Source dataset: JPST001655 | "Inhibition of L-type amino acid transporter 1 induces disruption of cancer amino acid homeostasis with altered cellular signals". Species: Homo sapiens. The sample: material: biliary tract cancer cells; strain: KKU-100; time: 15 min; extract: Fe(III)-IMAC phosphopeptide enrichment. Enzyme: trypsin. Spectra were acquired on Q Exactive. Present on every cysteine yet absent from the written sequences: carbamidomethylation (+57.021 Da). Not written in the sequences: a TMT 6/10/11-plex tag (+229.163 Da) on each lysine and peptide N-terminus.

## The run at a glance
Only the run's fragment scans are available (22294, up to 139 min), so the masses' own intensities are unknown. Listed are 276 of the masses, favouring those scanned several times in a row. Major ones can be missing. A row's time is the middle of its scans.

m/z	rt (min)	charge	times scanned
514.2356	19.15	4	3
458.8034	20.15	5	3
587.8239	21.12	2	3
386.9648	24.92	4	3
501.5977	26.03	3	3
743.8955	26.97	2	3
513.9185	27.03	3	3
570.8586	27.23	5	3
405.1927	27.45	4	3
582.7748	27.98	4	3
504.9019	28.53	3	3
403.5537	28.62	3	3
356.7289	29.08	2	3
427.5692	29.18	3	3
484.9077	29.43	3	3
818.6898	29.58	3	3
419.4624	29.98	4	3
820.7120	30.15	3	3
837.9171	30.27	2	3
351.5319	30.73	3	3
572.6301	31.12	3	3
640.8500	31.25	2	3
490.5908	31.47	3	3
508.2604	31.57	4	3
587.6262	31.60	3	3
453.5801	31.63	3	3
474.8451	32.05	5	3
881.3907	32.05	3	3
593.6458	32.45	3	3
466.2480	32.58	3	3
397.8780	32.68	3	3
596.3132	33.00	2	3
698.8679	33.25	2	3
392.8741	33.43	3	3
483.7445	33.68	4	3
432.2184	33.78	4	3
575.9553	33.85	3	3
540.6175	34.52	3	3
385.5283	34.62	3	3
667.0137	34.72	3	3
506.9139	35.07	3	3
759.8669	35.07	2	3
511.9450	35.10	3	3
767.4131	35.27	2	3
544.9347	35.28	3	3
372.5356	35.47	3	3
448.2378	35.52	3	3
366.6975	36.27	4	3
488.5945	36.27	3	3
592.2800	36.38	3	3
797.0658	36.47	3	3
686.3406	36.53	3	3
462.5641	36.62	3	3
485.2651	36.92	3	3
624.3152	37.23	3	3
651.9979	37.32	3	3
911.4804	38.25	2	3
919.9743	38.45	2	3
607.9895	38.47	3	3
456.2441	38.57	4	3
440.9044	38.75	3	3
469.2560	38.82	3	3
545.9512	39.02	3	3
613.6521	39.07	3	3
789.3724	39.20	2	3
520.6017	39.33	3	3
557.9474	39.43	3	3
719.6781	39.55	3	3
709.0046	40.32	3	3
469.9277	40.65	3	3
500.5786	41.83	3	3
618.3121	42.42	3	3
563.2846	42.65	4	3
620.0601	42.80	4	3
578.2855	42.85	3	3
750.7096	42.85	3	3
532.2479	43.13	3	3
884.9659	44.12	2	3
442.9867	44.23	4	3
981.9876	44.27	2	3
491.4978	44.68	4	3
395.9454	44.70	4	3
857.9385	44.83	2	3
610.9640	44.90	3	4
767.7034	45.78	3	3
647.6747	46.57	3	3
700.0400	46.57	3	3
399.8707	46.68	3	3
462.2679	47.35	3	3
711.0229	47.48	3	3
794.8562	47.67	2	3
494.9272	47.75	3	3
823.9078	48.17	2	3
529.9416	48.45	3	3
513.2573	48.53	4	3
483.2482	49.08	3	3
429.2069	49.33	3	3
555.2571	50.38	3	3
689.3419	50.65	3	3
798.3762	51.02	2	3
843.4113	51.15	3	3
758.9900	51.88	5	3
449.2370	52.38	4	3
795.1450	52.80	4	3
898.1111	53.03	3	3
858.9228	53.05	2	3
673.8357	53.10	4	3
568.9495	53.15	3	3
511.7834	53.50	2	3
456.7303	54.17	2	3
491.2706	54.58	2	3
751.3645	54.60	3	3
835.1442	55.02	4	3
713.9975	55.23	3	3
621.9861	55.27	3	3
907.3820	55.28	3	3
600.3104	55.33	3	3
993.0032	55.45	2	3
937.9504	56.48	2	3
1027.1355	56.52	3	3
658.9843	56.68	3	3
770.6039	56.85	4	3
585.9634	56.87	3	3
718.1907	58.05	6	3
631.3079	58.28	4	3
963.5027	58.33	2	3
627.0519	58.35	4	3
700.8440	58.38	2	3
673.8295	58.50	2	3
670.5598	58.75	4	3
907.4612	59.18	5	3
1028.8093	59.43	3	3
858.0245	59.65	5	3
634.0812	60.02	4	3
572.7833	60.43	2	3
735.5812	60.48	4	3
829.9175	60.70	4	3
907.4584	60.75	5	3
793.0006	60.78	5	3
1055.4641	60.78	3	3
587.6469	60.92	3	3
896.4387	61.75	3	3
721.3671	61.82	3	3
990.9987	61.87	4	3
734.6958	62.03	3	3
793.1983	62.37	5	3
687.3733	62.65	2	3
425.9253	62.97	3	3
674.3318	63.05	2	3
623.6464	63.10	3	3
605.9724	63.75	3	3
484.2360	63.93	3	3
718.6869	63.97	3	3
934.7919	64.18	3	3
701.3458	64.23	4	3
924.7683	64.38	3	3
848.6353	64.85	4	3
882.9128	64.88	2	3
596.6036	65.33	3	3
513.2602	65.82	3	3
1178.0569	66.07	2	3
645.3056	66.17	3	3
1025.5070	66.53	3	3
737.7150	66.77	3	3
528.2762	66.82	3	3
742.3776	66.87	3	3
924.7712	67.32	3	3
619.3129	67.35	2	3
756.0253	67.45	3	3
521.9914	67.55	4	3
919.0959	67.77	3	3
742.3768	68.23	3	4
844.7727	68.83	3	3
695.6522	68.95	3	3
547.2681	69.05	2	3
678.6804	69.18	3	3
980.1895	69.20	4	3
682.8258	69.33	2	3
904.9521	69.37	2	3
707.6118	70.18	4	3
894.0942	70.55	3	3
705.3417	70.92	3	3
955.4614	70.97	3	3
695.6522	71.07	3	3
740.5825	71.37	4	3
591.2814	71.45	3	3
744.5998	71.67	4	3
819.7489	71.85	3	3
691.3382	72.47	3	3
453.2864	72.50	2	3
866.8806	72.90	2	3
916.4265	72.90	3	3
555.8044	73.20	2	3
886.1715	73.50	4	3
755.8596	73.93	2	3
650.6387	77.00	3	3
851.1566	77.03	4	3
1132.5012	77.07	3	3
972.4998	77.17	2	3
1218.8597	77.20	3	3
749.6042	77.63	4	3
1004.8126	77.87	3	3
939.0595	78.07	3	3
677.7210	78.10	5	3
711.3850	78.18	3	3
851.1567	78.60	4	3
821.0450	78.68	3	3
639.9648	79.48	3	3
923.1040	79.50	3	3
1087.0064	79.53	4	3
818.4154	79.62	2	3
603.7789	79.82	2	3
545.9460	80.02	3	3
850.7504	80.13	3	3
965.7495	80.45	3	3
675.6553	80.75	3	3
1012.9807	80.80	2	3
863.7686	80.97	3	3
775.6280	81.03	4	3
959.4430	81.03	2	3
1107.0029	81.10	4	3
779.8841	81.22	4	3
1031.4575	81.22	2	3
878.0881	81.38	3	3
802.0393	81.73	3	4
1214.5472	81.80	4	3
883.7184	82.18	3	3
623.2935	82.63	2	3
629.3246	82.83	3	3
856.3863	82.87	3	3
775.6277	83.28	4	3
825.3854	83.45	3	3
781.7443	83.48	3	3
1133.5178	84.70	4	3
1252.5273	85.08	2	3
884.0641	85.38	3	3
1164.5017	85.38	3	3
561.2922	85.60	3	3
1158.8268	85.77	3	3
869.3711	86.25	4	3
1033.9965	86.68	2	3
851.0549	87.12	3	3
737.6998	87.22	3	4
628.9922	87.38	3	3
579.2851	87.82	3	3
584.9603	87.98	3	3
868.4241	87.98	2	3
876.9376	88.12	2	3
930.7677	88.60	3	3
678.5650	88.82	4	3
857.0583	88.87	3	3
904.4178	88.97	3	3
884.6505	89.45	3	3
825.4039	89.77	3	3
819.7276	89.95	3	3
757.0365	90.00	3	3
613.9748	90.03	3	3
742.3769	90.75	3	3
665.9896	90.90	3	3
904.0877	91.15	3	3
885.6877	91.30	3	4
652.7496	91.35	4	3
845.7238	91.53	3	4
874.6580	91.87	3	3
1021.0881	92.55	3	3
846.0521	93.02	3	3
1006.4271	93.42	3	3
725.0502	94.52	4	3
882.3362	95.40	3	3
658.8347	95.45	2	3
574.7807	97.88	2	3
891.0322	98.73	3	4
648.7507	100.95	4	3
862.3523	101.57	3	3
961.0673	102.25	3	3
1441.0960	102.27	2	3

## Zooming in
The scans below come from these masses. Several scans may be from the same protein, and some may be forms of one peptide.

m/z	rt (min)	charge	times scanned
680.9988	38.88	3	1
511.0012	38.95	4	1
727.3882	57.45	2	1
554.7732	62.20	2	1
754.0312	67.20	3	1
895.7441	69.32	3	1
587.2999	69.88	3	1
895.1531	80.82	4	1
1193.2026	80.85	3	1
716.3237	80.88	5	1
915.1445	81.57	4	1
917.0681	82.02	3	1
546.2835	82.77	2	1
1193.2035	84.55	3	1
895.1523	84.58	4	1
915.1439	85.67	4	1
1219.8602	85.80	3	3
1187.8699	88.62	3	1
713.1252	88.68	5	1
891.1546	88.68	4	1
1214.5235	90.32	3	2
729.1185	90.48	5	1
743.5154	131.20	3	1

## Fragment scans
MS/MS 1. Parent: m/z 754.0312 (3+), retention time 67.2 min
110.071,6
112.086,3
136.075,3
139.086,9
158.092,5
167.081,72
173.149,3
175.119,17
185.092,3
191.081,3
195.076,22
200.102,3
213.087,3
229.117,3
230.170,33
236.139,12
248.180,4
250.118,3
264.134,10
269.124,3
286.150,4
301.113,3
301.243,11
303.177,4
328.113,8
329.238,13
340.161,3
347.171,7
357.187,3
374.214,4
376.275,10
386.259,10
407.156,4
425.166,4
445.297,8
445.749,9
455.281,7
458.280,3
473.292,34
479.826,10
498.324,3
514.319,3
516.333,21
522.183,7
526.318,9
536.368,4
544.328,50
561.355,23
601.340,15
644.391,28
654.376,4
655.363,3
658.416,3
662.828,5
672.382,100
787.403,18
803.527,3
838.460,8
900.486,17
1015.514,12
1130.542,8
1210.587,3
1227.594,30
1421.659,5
Identified fragments: 112.086 (imm. R-NH3), 158.092 (y1-NH3), 167.081 (PS-H2O internal), 175.119 (y1), 185.092 (PS internal), 200.102 (AQ internal), 213.087 (PD internal), 229.117 (DL internal), 230.170 (tag ion), 286.150 (y2-NH3), 301.113 (DAGG internal), 301.243 (a1), 303.177 (y2), 328.113 (PDD internal), 329.238 (b1), 357.187 (y3-NH3), 374.214 (y3), 386.259 (b2), 425.166 (PPDD internal), 455.281 (b3-H3PO4), 526.318 (b4-H3PO4), 601.340 (y6), 654.376 (b5-H3PO4), 662.828 (y13 2+), 672.382 (y7), 787.403 (y8), 838.460 (b7-H3PO4), 900.486 (y9), 1015.514 (y10), 1130.542 (b9), 1227.594 (y12)
Assignment: VGS[+79.9663]AQPSPPDDLDAGGLAQR - probable; alternatively VGSAQPS[+79.9663]PPDDLDAGGLAQR - outside chance
Too few site-determining ions to place the modification firmly.
Protein: EH domain-binding protein 1-like protein 1 (EHBP1L1, Q8N3D4)

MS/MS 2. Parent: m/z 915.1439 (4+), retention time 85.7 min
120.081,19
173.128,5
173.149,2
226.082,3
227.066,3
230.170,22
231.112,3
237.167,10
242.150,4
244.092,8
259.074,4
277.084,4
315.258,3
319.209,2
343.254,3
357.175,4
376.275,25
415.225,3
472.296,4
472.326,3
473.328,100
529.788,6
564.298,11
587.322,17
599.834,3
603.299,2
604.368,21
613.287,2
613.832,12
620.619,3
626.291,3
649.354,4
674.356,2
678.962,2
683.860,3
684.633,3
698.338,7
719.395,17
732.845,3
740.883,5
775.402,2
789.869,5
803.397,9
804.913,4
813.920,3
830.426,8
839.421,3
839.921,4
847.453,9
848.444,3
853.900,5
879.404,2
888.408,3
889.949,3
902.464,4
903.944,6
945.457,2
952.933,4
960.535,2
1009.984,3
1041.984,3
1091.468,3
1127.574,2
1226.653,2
Identified fragments: 120.081 (imm. F), 230.170 (tag ion), 237.167 (y2 2+), 242.150 (LQ internal), 244.092 (QD internal), 259.074 (EM[+15.9949]-H2O internal), 277.084 (EM[+15.9949] internal), 315.258 (a1), 343.254 (b1), 357.175 (LQD internal), 376.275 (y1), 415.225 (y5-H2O 2+), 472.296 (b2), 473.328 (y2), 529.788 (b7 2+), 564.298 (b8-H3PO4 2+), 587.322 (b3), 604.368 (y3), 613.287 (b8 2+), 613.832 (b9-H3PO4 2+), 649.354 (b10-H3PO4 2+), 674.356 (b4), 698.338 (b10 2+), 719.395 (y4), 732.845 (b11-H3PO4 2+), 775.402 (a5), 789.869 (b12-H3PO4 2+), 803.397 (b5), 830.426 (y5-NH3), 847.453 (y5), 853.900 (b13-H3PO4 2+), 902.464 (b6), 960.535 (y6), 1226.653 (b9-H3PO4)
Assignment: LEDSEVRS[+79.9663]VAS[+79.9663]NQS[+79.9663]EM[+15.9949]EFSSLQDMPK - outside chance; alternatively LEDSEVRS[+79.9663]VAS[+79.9663]NQSEM[+15.9949]EFS[+79.9663]SLQDMPK - outside chance; alternatively LEDSEVRS[+79.9663]VAS[+79.9663]NQSEM[+15.9949]EFSS[+79.9663]LQDMPK - outside chance
Too few site-determining ions to place the modification firmly.
Protein: Cell cycle and apoptosis regulator protein 2 (CCAR2, Q8N163)

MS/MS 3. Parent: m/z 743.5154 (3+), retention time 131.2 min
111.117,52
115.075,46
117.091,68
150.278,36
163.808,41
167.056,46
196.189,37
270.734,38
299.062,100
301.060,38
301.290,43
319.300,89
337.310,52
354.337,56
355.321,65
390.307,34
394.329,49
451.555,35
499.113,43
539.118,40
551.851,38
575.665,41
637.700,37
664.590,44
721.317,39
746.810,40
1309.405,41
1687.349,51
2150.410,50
Identified fragments: nothing assigned
Assignment: none found

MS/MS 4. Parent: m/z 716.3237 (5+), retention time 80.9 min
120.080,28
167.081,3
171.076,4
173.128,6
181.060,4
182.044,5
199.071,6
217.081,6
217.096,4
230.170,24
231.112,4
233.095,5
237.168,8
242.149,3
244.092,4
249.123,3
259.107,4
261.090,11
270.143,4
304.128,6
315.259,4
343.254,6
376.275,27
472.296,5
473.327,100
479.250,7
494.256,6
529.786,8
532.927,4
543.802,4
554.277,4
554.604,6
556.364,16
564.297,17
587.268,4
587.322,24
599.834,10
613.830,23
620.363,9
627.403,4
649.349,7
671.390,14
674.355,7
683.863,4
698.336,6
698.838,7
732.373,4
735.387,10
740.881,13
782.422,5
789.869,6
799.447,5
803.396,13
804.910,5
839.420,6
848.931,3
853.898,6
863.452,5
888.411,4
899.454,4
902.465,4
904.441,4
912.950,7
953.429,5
Identified fragments: 120.080 (imm. F), 199.071 (SE-H2O internal), 217.081 (SE internal), 230.170 (tag ion), 233.095 (EM-CO internal), 237.168 (y2 2+), 242.149 (LQ internal), 244.092 (QD internal), 261.090 (EM internal), 315.259 (a1), 343.254 (b1), 376.275 (y1), 472.296 (b2), 473.327 (y2), 529.786 (b7 2+), 556.364 (y3-CH4SO), 564.297 (b8-H3PO4 2+), 587.322 (b3), 613.830 (b9-H3PO4 2+), 620.363 (y3), 671.390 (y4-CH4SO), 674.355 (b4), 698.336 (b10 2+), 698.838 (b10 2+ isotope), 735.387 (y4), 789.869 (b12-H3PO4 2+), 799.447 (y5-CH4SO), 803.396 (b5), 853.898 (b13-H3PO4 2+), 863.452 (y5), 902.465 (b6)
Assignment: LEDSEVRS[+79.9663]VAS[+79.9663]NQSEMEFSSLQDM[+15.9949]PK - probable
Protein: Cell cycle and apoptosis regulator protein 2 (CCAR2, Q8N163)

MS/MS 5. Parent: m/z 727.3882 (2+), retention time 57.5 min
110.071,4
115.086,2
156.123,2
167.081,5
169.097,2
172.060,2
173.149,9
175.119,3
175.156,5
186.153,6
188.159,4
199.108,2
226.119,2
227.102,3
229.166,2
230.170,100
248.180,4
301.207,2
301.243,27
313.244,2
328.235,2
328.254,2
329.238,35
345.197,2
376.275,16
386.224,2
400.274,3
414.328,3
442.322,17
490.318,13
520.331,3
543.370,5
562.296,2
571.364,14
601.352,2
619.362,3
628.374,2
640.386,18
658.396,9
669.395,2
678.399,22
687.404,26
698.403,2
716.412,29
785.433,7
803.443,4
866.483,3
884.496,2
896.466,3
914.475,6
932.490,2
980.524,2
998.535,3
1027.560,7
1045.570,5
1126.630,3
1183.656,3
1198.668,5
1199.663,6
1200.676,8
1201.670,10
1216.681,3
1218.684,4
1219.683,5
Identified fragments: 199.108 (PE-CO internal), 227.102 (PE internal), 230.170 (tag ion), 301.243 (a1), 329.238 (b1), 376.275 (y1), 414.328 (a2), 442.322 (b2), 490.318 (y2), 543.370 (a3), 571.364 (b3), 601.352 (y3-H2O), 619.362 (y3), 640.386 (b4-H3PO4), 678.399 (parent-H3PO4 2+), 698.403 (y4-H2O), 716.412 (y4), 785.433 (y5-H3PO4), 866.483 (b6-H3PO4), 914.475 (y6-H3PO4), 980.524 (b7-H3PO4), 1027.560 (y7-H3PO4)
Assignment: VLES[+79.9663]PENK - secure
Protein: EH domain-binding protein 1-like protein 1 (EHBP1L1, Q8N3D4)

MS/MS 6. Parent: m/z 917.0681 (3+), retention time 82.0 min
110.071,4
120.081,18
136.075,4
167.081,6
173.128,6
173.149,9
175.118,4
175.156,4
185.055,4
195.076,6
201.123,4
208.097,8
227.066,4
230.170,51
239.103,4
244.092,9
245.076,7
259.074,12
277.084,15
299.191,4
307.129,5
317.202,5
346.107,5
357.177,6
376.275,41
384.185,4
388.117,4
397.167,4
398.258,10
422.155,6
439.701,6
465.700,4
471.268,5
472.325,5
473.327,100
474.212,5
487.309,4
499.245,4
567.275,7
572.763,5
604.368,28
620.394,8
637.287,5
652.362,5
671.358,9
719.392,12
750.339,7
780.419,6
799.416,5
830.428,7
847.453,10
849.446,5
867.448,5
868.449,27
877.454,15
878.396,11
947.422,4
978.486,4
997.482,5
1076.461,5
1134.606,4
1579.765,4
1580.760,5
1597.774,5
Identified fragments: 120.081 (imm. F), 173.128 (SL-CO internal), 201.123 (SL internal), 230.170 (tag ion), 244.092 (QD internal), 259.074 (EM[+15.9949]-H2O internal), 277.084 (EM[+15.9949] internal), 357.177 (LQD internal), 376.275 (y1), 397.167 (b1), 398.258 (b2-H3PO4), 473.327 (y2), 567.275 (b3), 604.368 (y3), 719.392 (y4), 750.339 (b5-H3PO4), 830.428 (y5-NH3), 847.453 (y5), 878.396 (b6-H3PO4), 1134.606 (y8)
Assignment: S[+79.9663]VAS[+79.9663]NQSEM[+15.9949]EFSSLQDMPK - secure
Protein: Cell cycle and apoptosis regulator protein 2 (CCAR2, Q8N163)

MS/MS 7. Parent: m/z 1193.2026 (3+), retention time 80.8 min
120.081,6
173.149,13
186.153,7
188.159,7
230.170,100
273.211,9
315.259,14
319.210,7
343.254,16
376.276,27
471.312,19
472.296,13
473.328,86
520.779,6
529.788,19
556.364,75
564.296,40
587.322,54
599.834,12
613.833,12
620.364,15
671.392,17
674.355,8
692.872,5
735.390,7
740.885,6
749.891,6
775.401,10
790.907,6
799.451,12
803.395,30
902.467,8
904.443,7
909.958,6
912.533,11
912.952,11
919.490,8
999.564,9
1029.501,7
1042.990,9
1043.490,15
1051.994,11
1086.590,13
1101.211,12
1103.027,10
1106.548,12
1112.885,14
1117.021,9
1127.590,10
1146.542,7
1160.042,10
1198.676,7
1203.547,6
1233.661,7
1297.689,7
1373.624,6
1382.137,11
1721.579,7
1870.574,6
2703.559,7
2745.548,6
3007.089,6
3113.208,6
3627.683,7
The same neutral mass as scan 4, in a different charge state and at about the same time. A modification may sit on another residue here, which would move the fragments between the two sites. Recurring here: scan 4's b4, b5, b6, b7 2+, y1, y2, y3 and y4.
Identified fragments: 120.081 (imm. F), 230.170 (tag ion), 315.259 (a1), 343.254 (b1), 376.276 (y1), 472.296 (b2), 473.328 (y2), 520.779 (b7-H2O 2+), 529.788 (b7 2+), 556.364 (y3-CH4SO), 564.296 (b8-H3PO4 2+), 587.322 (b3), 613.833 (b9-H3PO4 2+), 620.364 (y3), 671.392 (y4-CH4SO), 674.355 (b4), 692.872 (b11-H3PO4 2+), 735.390 (y4), 749.891 (b12-H3PO4 2+), 775.401 (a5), 799.451 (y5-CH4SO), 803.395 (b5), 902.467 (b6), 912.533 (y6-CH4SO), 1051.994 (b17-H3PO4 2+), 1127.590 (b8-H3PO4), 1297.689 (b10-H3PO4)
Assignment: LEDSEVRS[+79.9663]VASNQSEMEFSS[+79.9663]LQDM[+15.9949]PK - uncertain; alternatively LEDSEVRS[+79.9663]VASNQSEMEFS[+79.9663]SLQDM[+15.9949]PK - uncertain
Too few site-determining ions to place the modification firmly.
Protein: Cell cycle and apoptosis regulator protein 2 (CCAR2, Q8N163)

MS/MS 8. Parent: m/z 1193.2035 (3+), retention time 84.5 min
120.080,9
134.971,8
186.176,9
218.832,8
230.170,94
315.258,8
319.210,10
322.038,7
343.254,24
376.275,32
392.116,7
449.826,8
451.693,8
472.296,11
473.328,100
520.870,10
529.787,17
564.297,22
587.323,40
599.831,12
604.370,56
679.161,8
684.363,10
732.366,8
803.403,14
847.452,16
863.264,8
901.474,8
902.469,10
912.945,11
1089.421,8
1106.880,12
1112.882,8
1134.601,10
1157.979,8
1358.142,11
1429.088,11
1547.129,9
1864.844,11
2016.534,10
Identified fragments: 120.080 (imm. F), 230.170 (tag ion), 315.258 (a1), 343.254 (b1), 376.275 (y1), 472.296 (b2), 473.328 (y2), 529.787 (b7 2+), 564.297 (b8-H3PO4 2+), 587.323 (b3), 604.370 (y3), 803.403 (b5), 847.452 (y5), 902.469 (b6), 1134.601 (y8)
Assignment: LEDSEVRS[+79.9663]VASNQS[+79.9663]EM[+15.9949]EFSSLQDMPK - uncertain; alternatively LEDSEVRS[+79.9663]VAS[+79.9663]NQSEM[+15.9949]EFSSLQDMPK - outside chance
Too few site-determining ions to place the modification firmly.
Protein: Cell cycle and apoptosis regulator protein 2 (CCAR2, Q8N163), if the peptide is right

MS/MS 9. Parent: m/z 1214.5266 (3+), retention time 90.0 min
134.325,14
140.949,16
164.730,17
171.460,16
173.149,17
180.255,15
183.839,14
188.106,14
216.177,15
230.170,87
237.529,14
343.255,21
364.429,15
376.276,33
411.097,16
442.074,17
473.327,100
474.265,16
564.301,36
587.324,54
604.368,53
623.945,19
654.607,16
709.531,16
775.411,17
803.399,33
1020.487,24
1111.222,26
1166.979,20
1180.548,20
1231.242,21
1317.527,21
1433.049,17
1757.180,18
Identified fragments: 230.170 (tag ion), 343.255 (b1), 376.276 (y1), 473.327 (y2), 564.301 (b8-H3PO4 2+), 587.324 (b3), 604.368 (y3), 803.399 (b5)
Assignment: LEDSEVRS[+79.9663]VASNQSEMEFS[+79.9663]S[+79.9663]LQDMPK - outside chance; alternatively LEDSEVRS[+79.9663]VASNQS[+79.9663]EMEFSS[+79.9663]LQDMPK - outside chance; alternatively LEDSEVRS[+79.9663]VAS[+79.9663]NQSEMEFSS[+79.9663]LQDMPK - outside chance; alternatively LEDSEVRS[+79.9663]VASNQS[+79.9663]EMEFS[+79.9663]SLQDMPK - outside chance
Too few site-determining ions to place the modification firmly.
Protein: Cell cycle and apoptosis regulator protein 2 (CCAR2, Q8N163), if the peptide is right

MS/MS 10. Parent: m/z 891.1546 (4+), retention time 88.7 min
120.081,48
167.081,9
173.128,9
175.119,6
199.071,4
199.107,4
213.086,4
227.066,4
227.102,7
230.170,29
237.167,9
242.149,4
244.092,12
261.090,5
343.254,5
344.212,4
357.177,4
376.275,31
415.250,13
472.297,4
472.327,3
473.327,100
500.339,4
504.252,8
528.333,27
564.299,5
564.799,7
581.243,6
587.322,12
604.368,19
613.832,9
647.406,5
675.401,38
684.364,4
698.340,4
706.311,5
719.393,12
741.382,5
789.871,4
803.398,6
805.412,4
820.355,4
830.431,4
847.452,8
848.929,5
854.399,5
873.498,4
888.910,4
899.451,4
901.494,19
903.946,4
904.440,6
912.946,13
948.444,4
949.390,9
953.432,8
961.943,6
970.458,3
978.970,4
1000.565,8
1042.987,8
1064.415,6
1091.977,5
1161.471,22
Relative to scan 4, the neutral mass is about 15.99 Da lighter. Shared peaks include that scan's b1, b2, b3, b5, b10 2+, y1, y2 and y2 2+. Moved by the same mass: scan 4's y3 to 604.368, y4 to 719.393, y5 to 847.452.
Identified fragments: 120.081 (imm. F), 230.170 (tag ion), 237.167 (y2 2+), 242.149 (LQ internal), 244.092 (QD internal), 261.090 (EM internal), 343.254 (b1), 357.177 (LQD internal), 376.275 (y1), 472.297 (b2), 473.327 (y2), 564.299 (b8-H3PO4 2+), 587.322 (b3), 604.368 (y3), 613.832 (b9-H3PO4 2+), 698.340 (b10 2+), 719.393 (y4), 789.871 (b12-H3PO4 2+), 803.398 (b5), 830.431 (y5-NH3), 847.452 (y5), 961.943 (b15-H3PO4 2+), 1091.977 (b17-H3PO4 2+)
Assignment: LEDSEVRS[+79.9663]VAS[+79.9663]NQSEMEFSSLQDMPK - favoured; alternatively LEDSEVRS[+79.9663]VASNQS[+79.9663]EMEFSSLQDMPK - outside chance; alternatively LEDS[+79.9663]EVRSVAS[+79.9663]NQSEMEFSSLQDMPK - outside chance
Too few site-determining ions to place the modification firmly.
Protein: Cell cycle and apoptosis regulator protein 2 (CCAR2, Q8N163)

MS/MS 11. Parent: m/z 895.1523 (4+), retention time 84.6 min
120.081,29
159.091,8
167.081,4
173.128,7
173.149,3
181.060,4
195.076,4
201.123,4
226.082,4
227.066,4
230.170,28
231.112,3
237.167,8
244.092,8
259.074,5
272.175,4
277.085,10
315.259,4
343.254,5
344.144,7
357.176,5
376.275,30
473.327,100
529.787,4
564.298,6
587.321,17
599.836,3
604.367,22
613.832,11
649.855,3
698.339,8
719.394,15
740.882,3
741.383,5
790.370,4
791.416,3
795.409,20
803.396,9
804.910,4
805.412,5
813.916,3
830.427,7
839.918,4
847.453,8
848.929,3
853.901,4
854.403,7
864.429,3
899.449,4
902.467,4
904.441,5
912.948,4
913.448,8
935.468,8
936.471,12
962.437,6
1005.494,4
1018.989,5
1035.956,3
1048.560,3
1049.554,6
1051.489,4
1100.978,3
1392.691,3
Identified fragments: 120.081 (imm. F), 173.128 (SL-CO internal), 201.123 (SL internal), 230.170 (tag ion), 237.167 (y2 2+), 244.092 (QD internal), 259.074 (EM[+15.9949]-H2O internal), 277.085 (EM[+15.9949] internal), 315.259 (a1), 343.254 (b1), 357.176 (LQD internal), 376.275 (y1), 473.327 (y2), 529.787 (b7 2+), 564.298 (b8-H3PO4 2+), 587.321 (b3), 604.367 (y3), 613.832 (b9-H3PO4 2+), 698.339 (b10 2+), 719.394 (y4), 803.396 (b5), 813.916 (b13-H3PO4 2+), 830.427 (y5-NH3), 847.453 (y5), 853.901 (b13-H2O 2+), 854.403 (b13-H2O 2+ isotope), 902.467 (b6), 1392.691 (y10-H3PO4)
Assignment: LEDSEVRS[+79.9663]VASNQSEM[+15.9949]EFS[+79.9663]SLQDMPK - outside chance; alternatively LEDSEVRS[+79.9663]VASNQSEM[+15.9949]EFSS[+79.9663]LQDMPK - outside chance; alternatively LEDSEVRS[+79.9663]VAS[+79.9663]NQSEM[+15.9949]EFSSLQDMPK - outside chance; alternatively LEDSEVRS[+79.9663]VASNQS[+79.9663]EM[+15.9949]EFSSLQDMPK - outside chance
Too few site-determining ions to place the modification firmly.
Protein: Cell cycle and apoptosis regulator protein 2 (CCAR2, Q8N163)

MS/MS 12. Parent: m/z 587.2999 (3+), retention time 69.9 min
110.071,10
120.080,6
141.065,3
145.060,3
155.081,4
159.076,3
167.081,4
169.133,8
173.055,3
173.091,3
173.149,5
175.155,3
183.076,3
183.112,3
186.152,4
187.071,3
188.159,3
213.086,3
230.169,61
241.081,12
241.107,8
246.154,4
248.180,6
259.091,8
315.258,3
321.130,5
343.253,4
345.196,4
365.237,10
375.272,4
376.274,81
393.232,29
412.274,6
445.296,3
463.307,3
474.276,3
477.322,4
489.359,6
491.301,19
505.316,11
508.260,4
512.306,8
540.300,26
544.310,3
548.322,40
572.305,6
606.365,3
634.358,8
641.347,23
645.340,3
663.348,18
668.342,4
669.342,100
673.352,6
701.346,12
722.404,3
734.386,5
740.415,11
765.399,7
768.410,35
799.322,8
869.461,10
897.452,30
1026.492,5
Identified fragments: 120.080 (imm. F), 145.060 (DG-CO internal), 159.076 (AD-CO internal), 173.055 (DG internal), 187.071 (AD internal), 230.169 (tag ion), 241.081 (EE-H2O internal), 246.154 (y2 2+), 259.091 (EE internal), 365.237 (a1), 376.274 (y1), 393.232 (b1), 474.276 (y2-NH3), 491.301 (y2), 512.306 (a2), 540.300 (b2), 548.322 (y3), 641.347 (a3), 645.340 (y4-H2O), 663.348 (y4), 669.342 (b3), 734.386 (y5), 740.415 (a4), 768.410 (b4), 869.461 (a5), 897.452 (b5), 1026.492 (b6)
Assignment: YFEVEEADGN[+0.9840]K - secure
Protein: Oxygen-dependent coproporphyrinogen-III oxidase, mitochondrial (CPOX, P36551)

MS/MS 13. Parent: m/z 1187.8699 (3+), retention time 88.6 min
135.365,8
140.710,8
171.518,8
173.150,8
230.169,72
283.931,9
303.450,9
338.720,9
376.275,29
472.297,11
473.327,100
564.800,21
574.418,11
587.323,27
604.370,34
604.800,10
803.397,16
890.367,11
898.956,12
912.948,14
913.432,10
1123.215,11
Identified fragments: nothing assigned
Assignment: no confident match

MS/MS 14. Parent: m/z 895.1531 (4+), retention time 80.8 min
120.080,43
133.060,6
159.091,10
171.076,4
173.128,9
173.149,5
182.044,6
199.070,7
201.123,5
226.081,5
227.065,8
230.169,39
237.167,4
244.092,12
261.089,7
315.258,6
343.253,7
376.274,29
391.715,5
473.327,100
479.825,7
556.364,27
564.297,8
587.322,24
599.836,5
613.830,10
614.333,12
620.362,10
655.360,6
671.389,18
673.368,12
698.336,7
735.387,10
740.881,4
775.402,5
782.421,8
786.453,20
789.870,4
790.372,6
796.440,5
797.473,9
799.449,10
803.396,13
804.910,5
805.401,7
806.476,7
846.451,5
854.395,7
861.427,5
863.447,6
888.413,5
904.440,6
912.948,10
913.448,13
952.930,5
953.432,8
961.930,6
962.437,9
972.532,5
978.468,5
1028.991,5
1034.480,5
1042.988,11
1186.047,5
Same neutral mass as scan 4, in a different charge state and at about the same time. Recurring here: that scan's b5, b10 2+, y1, y2, y2 2+, y3, y4 and y5.
Identified fragments: 120.080 (imm. F), 173.128 (SL-CO internal), 201.123 (SL internal), 230.169 (tag ion), 237.167 (y2 2+), 244.092 (QD internal), 261.089 (EM internal), 315.258 (a1), 343.253 (b1), 376.274 (y1), 473.327 (y2), 556.364 (y3-CH4SO), 564.297 (b8-H3PO4 2+), 587.322 (b3), 613.830 (b9-H3PO4 2+), 614.333 (b9-H3PO4 2+ isotope), 620.362 (y3), 671.389 (y4-CH4SO), 698.336 (b10 2+), 735.387 (y4), 775.402 (a5), 789.870 (b12-H3PO4 2+), 790.372 (b12-H3PO4 2+ isotope), 799.449 (y5-CH4SO), 803.396 (b5), 863.447 (y5), 961.930 (b15-H3PO4 2+), 962.437 (b15-H3PO4 2+ isotope)
Assignment: LEDSEVRS[+79.9663]VAS[+79.9663]NQSEMEFSSLQDM[+15.9949]PK - probable; alternatively LEDSEVRS[+79.9663]VASNQS[+79.9663]EMEFSSLQDM[+15.9949]PK - outside chance
Too few site-determining ions to place the modification firmly.
Protein: Cell cycle and apoptosis regulator protein 2 (CCAR2, Q8N163)

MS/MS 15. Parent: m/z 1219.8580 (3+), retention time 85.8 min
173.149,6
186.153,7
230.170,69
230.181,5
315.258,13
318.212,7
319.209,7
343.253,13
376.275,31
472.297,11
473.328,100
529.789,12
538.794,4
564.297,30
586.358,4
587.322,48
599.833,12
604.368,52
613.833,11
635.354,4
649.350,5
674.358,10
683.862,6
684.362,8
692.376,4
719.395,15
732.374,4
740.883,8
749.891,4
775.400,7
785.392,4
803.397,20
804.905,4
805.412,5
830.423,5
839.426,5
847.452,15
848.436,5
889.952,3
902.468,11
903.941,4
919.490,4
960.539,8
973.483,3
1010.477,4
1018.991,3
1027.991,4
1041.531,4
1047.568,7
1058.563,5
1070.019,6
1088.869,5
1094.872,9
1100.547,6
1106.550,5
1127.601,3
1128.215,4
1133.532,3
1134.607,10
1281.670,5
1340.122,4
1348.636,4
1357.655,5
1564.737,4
Relative to scan 14, this peptide measures about 79.97 Da heavier. Shared peaks include that scan's b1, b3, b5, y1 and y2.
Identified fragments: 230.170 (tag ion), 315.258 (a1), 343.253 (b1), 376.275 (y1), 472.297 (b2), 473.328 (y2), 529.789 (b7 2+), 564.297 (b8-H3PO4 2+), 586.358 (y3-H2O), 587.322 (b3), 604.368 (y3), 613.833 (b9-H3PO4 2+), 649.350 (b10-H3PO4 2+), 674.358 (b4), 719.395 (y4), 775.400 (a5), 785.392 (b5-H2O), 803.397 (b5), 830.423 (y5-NH3), 847.452 (y5), 902.468 (b6), 960.539 (y6), 1041.531 (b7-NH3), 1047.568 (y7), 1058.563 (b7), 1134.607 (y8), 1281.670 (y9)
Assignment: LEDSEVRS[+79.9663]VAS[+79.9663]NQS[+79.9663]EM[+15.9949]EFSSLQDMPK - probable
Protein: Cell cycle and apoptosis regulator protein 2 (CCAR2, Q8N163)

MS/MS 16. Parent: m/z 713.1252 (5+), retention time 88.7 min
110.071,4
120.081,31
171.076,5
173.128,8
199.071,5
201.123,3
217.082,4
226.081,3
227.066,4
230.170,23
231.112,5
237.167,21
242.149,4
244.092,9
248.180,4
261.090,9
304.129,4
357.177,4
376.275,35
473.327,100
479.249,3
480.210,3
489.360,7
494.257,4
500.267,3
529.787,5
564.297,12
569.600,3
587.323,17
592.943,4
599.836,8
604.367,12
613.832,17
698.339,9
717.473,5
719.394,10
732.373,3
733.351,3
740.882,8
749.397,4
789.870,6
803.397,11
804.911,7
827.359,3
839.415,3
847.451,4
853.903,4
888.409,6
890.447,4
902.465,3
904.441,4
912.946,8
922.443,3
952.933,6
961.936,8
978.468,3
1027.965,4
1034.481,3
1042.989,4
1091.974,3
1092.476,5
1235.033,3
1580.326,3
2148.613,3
Relative to scan 4, the neutral mass is about 15.99 Da lighter. Recurring here: scan 4's b3, b5, b6, b7 2+, b10 2+, y1, y2 and y2 2+. Shifted by that mass: scan 4's y3 to 604.367, y4 to 719.394, y5 to 847.451.
Identified fragments: 120.081 (imm. F), 173.128 (SL-CO internal), 199.071 (SE-H2O internal), 201.123 (SL internal), 217.082 (SE internal), 230.170 (tag ion), 237.167 (y2 2+), 242.149 (LQ internal), 244.092 (QD internal), 261.090 (EM internal), 357.177 (LQD internal), 376.275 (y1), 473.327 (y2), 529.787 (b7 2+), 564.297 (b8-H3PO4 2+), 587.323 (b3), 604.367 (y3), 613.832 (b9-H3PO4 2+), 698.339 (b10 2+), 719.394 (y4), 789.870 (b12-H3PO4 2+), 803.397 (b5), 847.451 (y5), 853.903 (b13-H3PO4 2+), 902.465 (b6), 961.936 (b15-H3PO4 2+), 1091.974 (b17-H3PO4 2+), 1092.476 (b17-H3PO4 2+ isotope)
Assignment: LEDSEVRS[+79.9663]VAS[+79.9663]NQSEMEFSSLQDMPK - secure
Protein: Cell cycle and apoptosis regulator protein 2 (CCAR2, Q8N163)

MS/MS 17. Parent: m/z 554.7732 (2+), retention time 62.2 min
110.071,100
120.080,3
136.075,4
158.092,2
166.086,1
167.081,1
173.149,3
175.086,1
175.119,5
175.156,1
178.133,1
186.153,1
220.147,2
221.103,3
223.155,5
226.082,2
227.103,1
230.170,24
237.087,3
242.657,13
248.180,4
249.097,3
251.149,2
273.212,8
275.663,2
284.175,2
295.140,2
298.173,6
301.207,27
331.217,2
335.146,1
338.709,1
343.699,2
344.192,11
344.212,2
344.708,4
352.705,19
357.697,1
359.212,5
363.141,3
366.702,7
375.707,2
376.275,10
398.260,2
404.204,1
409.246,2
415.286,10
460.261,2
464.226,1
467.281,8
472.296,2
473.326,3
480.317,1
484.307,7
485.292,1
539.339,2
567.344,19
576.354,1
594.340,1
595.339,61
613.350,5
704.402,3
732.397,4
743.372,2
Identified fragments: 158.092 (y1-NH3), 175.119 (y1), 230.170 (tag ion), 273.212 (a1), 301.207 (b1), 398.260 (b2), 467.281 (b3-H2O), 485.292 (b3), 595.339 (b4-H2O), 613.350 (b4)
Assignment: APSQS[+79.9663]GPR - uncertain
Protein: Spermidine/spermine N(1)-acetyltransferase-like protein 1 (SATL1, Q86VE3), if the peptide is right

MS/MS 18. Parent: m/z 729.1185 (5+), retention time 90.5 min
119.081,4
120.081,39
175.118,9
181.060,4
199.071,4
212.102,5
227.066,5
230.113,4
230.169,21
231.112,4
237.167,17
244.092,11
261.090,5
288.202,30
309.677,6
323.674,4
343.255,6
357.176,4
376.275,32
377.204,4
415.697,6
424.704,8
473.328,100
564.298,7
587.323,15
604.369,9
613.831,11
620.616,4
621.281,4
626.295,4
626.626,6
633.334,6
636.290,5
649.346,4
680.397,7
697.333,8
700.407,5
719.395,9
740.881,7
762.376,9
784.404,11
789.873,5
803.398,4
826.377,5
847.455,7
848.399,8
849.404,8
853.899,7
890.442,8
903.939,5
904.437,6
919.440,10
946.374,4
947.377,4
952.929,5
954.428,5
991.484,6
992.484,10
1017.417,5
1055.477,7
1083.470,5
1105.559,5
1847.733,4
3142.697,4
Identified fragments: 120.081 (imm. F), 230.169 (tag ion), 237.167 (y2 2+), 244.092 (QD internal), 261.090 (EM internal), 343.255 (b1), 357.176 (LQD internal), 376.275 (y1), 473.328 (y2), 564.298 (b8-H3PO4 2+), 587.323 (b3), 604.369 (y3), 613.831 (b9-H3PO4 2+), 649.346 (b10-H3PO4 2+), 719.395 (y4), 762.376 (y11-H3PO4 2+), 789.873 (b12-H3PO4 2+), 803.398 (b5), 847.455 (y5), 853.899 (b13-H3PO4 2+)
Assignment: LEDSEVRS[+79.9663]VAS[+79.9663]NQSEMEFS[+79.9663]SLQDMPK - uncertain; alternatively LEDSEVRS[+79.9663]VAS[+79.9663]NQSEMEFSS[+79.9663]LQDMPK - outside chance; alternatively LEDSEVRS[+79.9663]VAS[+79.9663]NQS[+79.9663]EMEFSSLQDMPK - outside chance
Too few site-determining ions to place the modification firmly.
Protein: Cell cycle and apoptosis regulator protein 2 (CCAR2, Q8N163)

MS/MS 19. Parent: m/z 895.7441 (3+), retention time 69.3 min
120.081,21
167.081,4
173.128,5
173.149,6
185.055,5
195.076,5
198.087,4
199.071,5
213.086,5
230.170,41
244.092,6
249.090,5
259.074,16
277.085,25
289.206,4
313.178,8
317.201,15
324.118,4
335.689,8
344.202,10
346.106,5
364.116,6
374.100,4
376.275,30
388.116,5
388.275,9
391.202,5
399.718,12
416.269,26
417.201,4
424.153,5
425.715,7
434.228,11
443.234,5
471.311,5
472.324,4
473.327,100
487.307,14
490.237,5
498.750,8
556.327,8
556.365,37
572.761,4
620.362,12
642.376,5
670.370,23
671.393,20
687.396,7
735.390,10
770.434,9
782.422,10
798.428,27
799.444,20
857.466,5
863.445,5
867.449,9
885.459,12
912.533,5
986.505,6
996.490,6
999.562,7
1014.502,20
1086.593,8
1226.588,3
Against scan 4, the neutral mass is about 892.37 Da lighter. The peaks in common include scan 4's y1, y2, y3, y4 and y5.
Identified fragments: 120.081 (imm. F), 230.170 (tag ion), 244.092 (QD internal), 249.090 (EM[+15.9949]-CO internal), 259.074 (EM[+15.9949]-H2O internal), 277.085 (EM[+15.9949] internal), 289.206 (a1), 317.201 (b1), 346.106 (SEM[+15.9949]-H2O internal), 364.116 (SEM[+15.9949] internal), 376.275 (y1), 388.275 (a2), 416.269 (b2), 424.153 (M[+15.9949]EF internal), 473.327 (y2), 487.307 (b3), 556.327 (b4-H3PO4), 556.365 (y3-CH4SO), 620.362 (y3), 670.370 (b5-H3PO4), 671.393 (y4-CH4SO), 735.390 (y4), 798.428 (b6-H3PO4), 799.444 (y5-CH4SO), 863.445 (y5), 885.459 (b7-H3PO4), 912.533 (y6-CH4SO), 999.562 (y7-CH4SO), 1014.502 (b8-H3PO4), 1086.593 (y8-CH4SO)
Assignment: SVAS[+79.9663]NQSEM[+15.9949]EFSSLQDM[+15.9949]PK - secure
Protein: Cell cycle and apoptosis regulator protein 2 (CCAR2, Q8N163)

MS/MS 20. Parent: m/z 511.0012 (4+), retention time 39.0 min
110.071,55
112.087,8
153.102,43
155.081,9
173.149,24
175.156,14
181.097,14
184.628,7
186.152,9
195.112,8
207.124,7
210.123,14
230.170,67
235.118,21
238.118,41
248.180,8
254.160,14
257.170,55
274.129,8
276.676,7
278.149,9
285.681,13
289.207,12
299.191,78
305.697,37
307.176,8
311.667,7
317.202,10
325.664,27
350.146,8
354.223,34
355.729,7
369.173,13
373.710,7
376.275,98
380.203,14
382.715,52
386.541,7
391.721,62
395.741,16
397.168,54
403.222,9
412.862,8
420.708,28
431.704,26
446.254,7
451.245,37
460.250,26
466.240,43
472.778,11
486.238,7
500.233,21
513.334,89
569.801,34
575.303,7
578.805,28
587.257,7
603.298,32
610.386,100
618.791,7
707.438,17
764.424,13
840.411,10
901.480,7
Identified fragments: 110.071 (imm. H), 112.087 (imm. R-NH3), 155.081 (PG internal), 195.112 (PP internal), 207.124 (HP-CO internal), 230.170 (tag ion), 235.118 (HP internal), 254.160 (PR internal), 257.170 (y2 2+), 276.676 (b3-H3PO4 2+), 305.697 (y3 2+), 325.664 (b3 2+), 350.146 (PDH internal), 354.223 (y4 2+), 369.173 (a1), 376.275 (y1), 382.715 (b5-H3PO4 2+), 395.741 (y5-H3PO4 2+), 397.168 (b1), 431.704 (b5 2+), 451.245 (b6-H3PO4 2+), 466.240 (PRPD internal), 472.778 (y7-H3PO4 2+), 500.233 (b6 2+), 513.334 (y2), 603.298 (PRPDH internal), 610.386 (y3), 618.791 (b9-H3PO4 2+), 707.438 (y4), 764.424 (b5-H3PO4), 901.480 (b6-H3PO4)
Assignment: S[+79.9663]PRPDHPGT[+79.9663]PPHK - secure
Protein: Wee1-like protein kinase (WEE1, P30291)

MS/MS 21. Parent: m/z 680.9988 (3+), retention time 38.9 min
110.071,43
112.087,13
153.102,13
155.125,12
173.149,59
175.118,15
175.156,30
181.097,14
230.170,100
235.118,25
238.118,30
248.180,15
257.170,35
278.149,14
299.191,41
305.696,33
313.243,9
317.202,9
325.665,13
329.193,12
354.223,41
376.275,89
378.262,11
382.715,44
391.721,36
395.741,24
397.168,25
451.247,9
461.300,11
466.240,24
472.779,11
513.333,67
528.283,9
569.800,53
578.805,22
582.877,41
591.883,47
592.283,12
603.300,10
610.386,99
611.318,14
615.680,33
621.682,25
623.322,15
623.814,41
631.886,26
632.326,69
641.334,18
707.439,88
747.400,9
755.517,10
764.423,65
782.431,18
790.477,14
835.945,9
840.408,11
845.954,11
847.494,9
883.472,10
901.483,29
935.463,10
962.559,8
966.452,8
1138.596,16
The same neutral mass as scan 20, at another charge and at about the same time. The peaks in common include scan 20's b3 2+, y1, y2, y2 2+, y3, y3 2+, y4 and y4 2+.
Identified fragments: 110.071 (imm. H), 112.087 (imm. R-NH3), 230.170 (tag ion), 235.118 (HP internal), 257.170 (y2 2+), 305.696 (y3 2+), 325.665 (b3 2+), 354.223 (y4 2+), 376.275 (y1), 382.715 (b5-H3PO4 2+), 395.741 (y5-H3PO4 2+), 397.168 (b1), 451.247 (b6-H3PO4 2+), 466.240 (PRPD internal), 472.779 (y7-H3PO4 2+), 513.333 (y2), 528.283 (b8-H3PO4 2+), 603.300 (PRPDH internal), 610.386 (y3), 707.439 (y4), 764.423 (b5-H3PO4), 790.477 (y5-H3PO4), 847.494 (y6-H3PO4), 901.483 (b6-H3PO4)
Assignment: S[+79.9663]PRPDHPGT[+79.9663]PPHK - secure
Protein: Wee1-like protein kinase (WEE1, P30291)

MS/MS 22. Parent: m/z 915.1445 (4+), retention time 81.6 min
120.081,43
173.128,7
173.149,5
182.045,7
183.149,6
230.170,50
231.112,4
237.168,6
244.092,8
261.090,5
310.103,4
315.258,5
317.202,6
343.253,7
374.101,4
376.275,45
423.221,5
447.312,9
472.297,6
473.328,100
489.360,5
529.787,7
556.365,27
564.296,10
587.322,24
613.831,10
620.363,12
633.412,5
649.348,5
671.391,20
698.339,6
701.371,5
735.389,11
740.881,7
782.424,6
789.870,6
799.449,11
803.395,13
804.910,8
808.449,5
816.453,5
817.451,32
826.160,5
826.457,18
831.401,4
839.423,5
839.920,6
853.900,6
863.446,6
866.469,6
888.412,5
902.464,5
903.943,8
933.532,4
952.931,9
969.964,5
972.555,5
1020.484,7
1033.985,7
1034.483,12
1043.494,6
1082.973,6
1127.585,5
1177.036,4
Identified fragments: 120.081 (imm. F), 230.170 (tag ion), 237.168 (y2 2+), 244.092 (QD internal), 261.090 (EM internal), 315.258 (a1), 343.253 (b1), 376.275 (y1), 423.221 (y5-H2O 2+), 472.297 (b2), 473.328 (y2), 529.787 (b7 2+), 556.365 (y3-CH4SO), 564.296 (b8-H3PO4 2+), 587.322 (b3), 613.831 (b9-H3PO4 2+), 620.363 (y3), 649.348 (b10-H3PO4 2+), 671.391 (y4-CH4SO), 698.339 (b10 2+), 735.389 (y4), 789.870 (b12-H3PO4 2+), 799.449 (y5-CH4SO), 803.395 (b5), 853.900 (b13-H3PO4 2+), 863.446 (y5), 902.464 (b6), 1127.585 (b8-H3PO4)
Assignment: LEDSEVRS[+79.9663]VAS[+79.9663]NQSEMEFS[+79.9663]SLQDM[+15.9949]PK - outside chance; alternatively LEDSEVRS[+79.9663]VAS[+79.9663]NQS[+79.9663]EMEFSSLQDM[+15.9949]PK - outside chance; alternatively LEDSEVRS[+79.9663]VAS[+79.9663]NQSEMEFSS[+79.9663]LQDM[+15.9949]PK - outside chance
Too few site-determining ions to place the modification firmly.
Protein: Cell cycle and apoptosis regulator protein 2 (CCAR2, Q8N163)

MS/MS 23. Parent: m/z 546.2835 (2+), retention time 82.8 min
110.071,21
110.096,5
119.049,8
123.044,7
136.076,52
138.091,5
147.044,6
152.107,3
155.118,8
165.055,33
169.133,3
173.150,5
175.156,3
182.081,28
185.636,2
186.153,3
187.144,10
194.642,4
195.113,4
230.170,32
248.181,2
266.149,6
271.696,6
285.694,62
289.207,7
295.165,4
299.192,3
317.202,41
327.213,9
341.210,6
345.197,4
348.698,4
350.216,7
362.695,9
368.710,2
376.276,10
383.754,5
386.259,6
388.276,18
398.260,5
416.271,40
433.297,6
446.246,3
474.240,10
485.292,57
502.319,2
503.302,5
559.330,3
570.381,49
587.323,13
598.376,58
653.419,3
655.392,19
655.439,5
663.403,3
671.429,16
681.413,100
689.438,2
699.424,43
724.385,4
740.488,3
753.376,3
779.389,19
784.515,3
Identified fragments: 136.076 (imm. Y), 182.081 (y1), 230.170 (tag ion), 289.207 (a1), 295.165 (y2), 317.202 (b1), 388.276 (a2), 398.260 (b2-H2O), 416.271 (b2), 485.292 (b3-H3PO4), 598.376 (b4-H3PO4), 699.424 (b5-H3PO4), 779.389 (b5-H2O)
Assignment: SVS[+79.9663]LTIY - uncertain; alternatively SVSLT[+79.9663]IY - uncertain
Too few site-determining ions to place the modification firmly.
Protein: Wee1-like protein kinase (WEE1, P30291)

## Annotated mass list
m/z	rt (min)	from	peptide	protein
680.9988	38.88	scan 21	S[+79.9663]PRPDHPGT[+79.9663]PPHK	WEE1
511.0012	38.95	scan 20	S[+79.9663]PRPDHPGT[+79.9663]PPHK	WEE1
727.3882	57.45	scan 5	VLES[+79.9663]PENK	EHBP1L1
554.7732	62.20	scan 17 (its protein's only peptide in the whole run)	APSQS[+79.9663]GPR (only a guess)	SATL1, if the peptide is right (rests on one peptide)
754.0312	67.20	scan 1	VGS[+79.9663]AQPSPPDDLDAGGLAQR (site uncertain)	EHBP1L1
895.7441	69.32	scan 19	SVAS[+79.9663]NQSEM[+15.9949]EFSSLQDM[+15.9949]PK	CCAR2
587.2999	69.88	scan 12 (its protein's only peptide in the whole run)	YFEVEEADGN[+0.9840]K	CPOX (rests on one peptide)
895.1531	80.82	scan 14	LEDSEVRS[+79.9663]VAS[+79.9663]NQSEMEFSSLQDM[+15.9949]PK (site uncertain)	CCAR2
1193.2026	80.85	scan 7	LEDSEVRS[+79.9663]VASNQSEMEFSS[+79.9663]LQDM[+15.9949]PK (site uncertain)	CCAR2
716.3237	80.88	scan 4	LEDSEVRS[+79.9663]VAS[+79.9663]NQSEMEFSSLQDM[+15.9949]PK	CCAR2
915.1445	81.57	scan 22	LEDSEVRS[+79.9663]VAS[+79.9663]NQSEMEFS[+79.9663]SLQDM[+15.9949]PK (site uncertain)	CCAR2
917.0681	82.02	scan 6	S[+79.9663]VAS[+79.9663]NQSEM[+15.9949]EFSSLQDMPK	CCAR2
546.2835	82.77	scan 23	SVS[+79.9663]LTIY (site uncertain)	WEE1
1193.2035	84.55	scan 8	LEDSEVRS[+79.9663]VASNQS[+79.9663]EM[+15.9949]EFSSLQDMPK (only a guess)	CCAR2, if the peptide is right
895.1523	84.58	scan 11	LEDSEVRS[+79.9663]VASNQSEM[+15.9949]EFS[+79.9663]SLQDMPK (site uncertain)	CCAR2
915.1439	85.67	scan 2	LEDSEVRS[+79.9663]VAS[+79.9663]NQS[+79.9663]EM[+15.9949]EFSSLQDMPK (site uncertain)	CCAR2
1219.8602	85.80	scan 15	LEDSEVRS[+79.9663]VAS[+79.9663]NQS[+79.9663]EM[+15.9949]EFSSLQDMPK	CCAR2
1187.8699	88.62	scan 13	unlabelled	-
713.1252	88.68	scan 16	LEDSEVRS[+79.9663]VAS[+79.9663]NQSEMEFSSLQDMPK	CCAR2
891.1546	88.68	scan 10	LEDSEVRS[+79.9663]VAS[+79.9663]NQSEMEFSSLQDMPK (site uncertain)	CCAR2
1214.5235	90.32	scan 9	LEDSEVRS[+79.9663]VASNQSEMEFS[+79.9663]S[+79.9663]LQDMPK (only a guess)	CCAR2, if the peptide is right
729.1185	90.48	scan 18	LEDSEVRS[+79.9663]VAS[+79.9663]NQSEMEFS[+79.9663]SLQDMPK (site uncertain)	CCAR2
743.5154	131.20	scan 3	unlabelled	-

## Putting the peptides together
- Scans 1 and 5: 2 peptides of EH domain-binding protein 1-like protein 1 (EHBP1L1, Q8N3D4). These scans cover residues 961-968 and 1162-1181 of its 1523 residues.
- Scans 2, 4, 6, 7, 10, 11, 14, 15, 16, 18, 19 and 22: 2 peptides of Cell cycle and apoptosis regulator protein 2 (CCAR2, Q8N163). These scans cover residues 668-693 of its 923 residues. Scans 8 and 9 may belong here too.
- Scans 20, 21 and 23: 2 peptides of Wee1-like protein kinase (WEE1, P30291). These scans cover residues 165-177 and 640-646 of its 646 residues.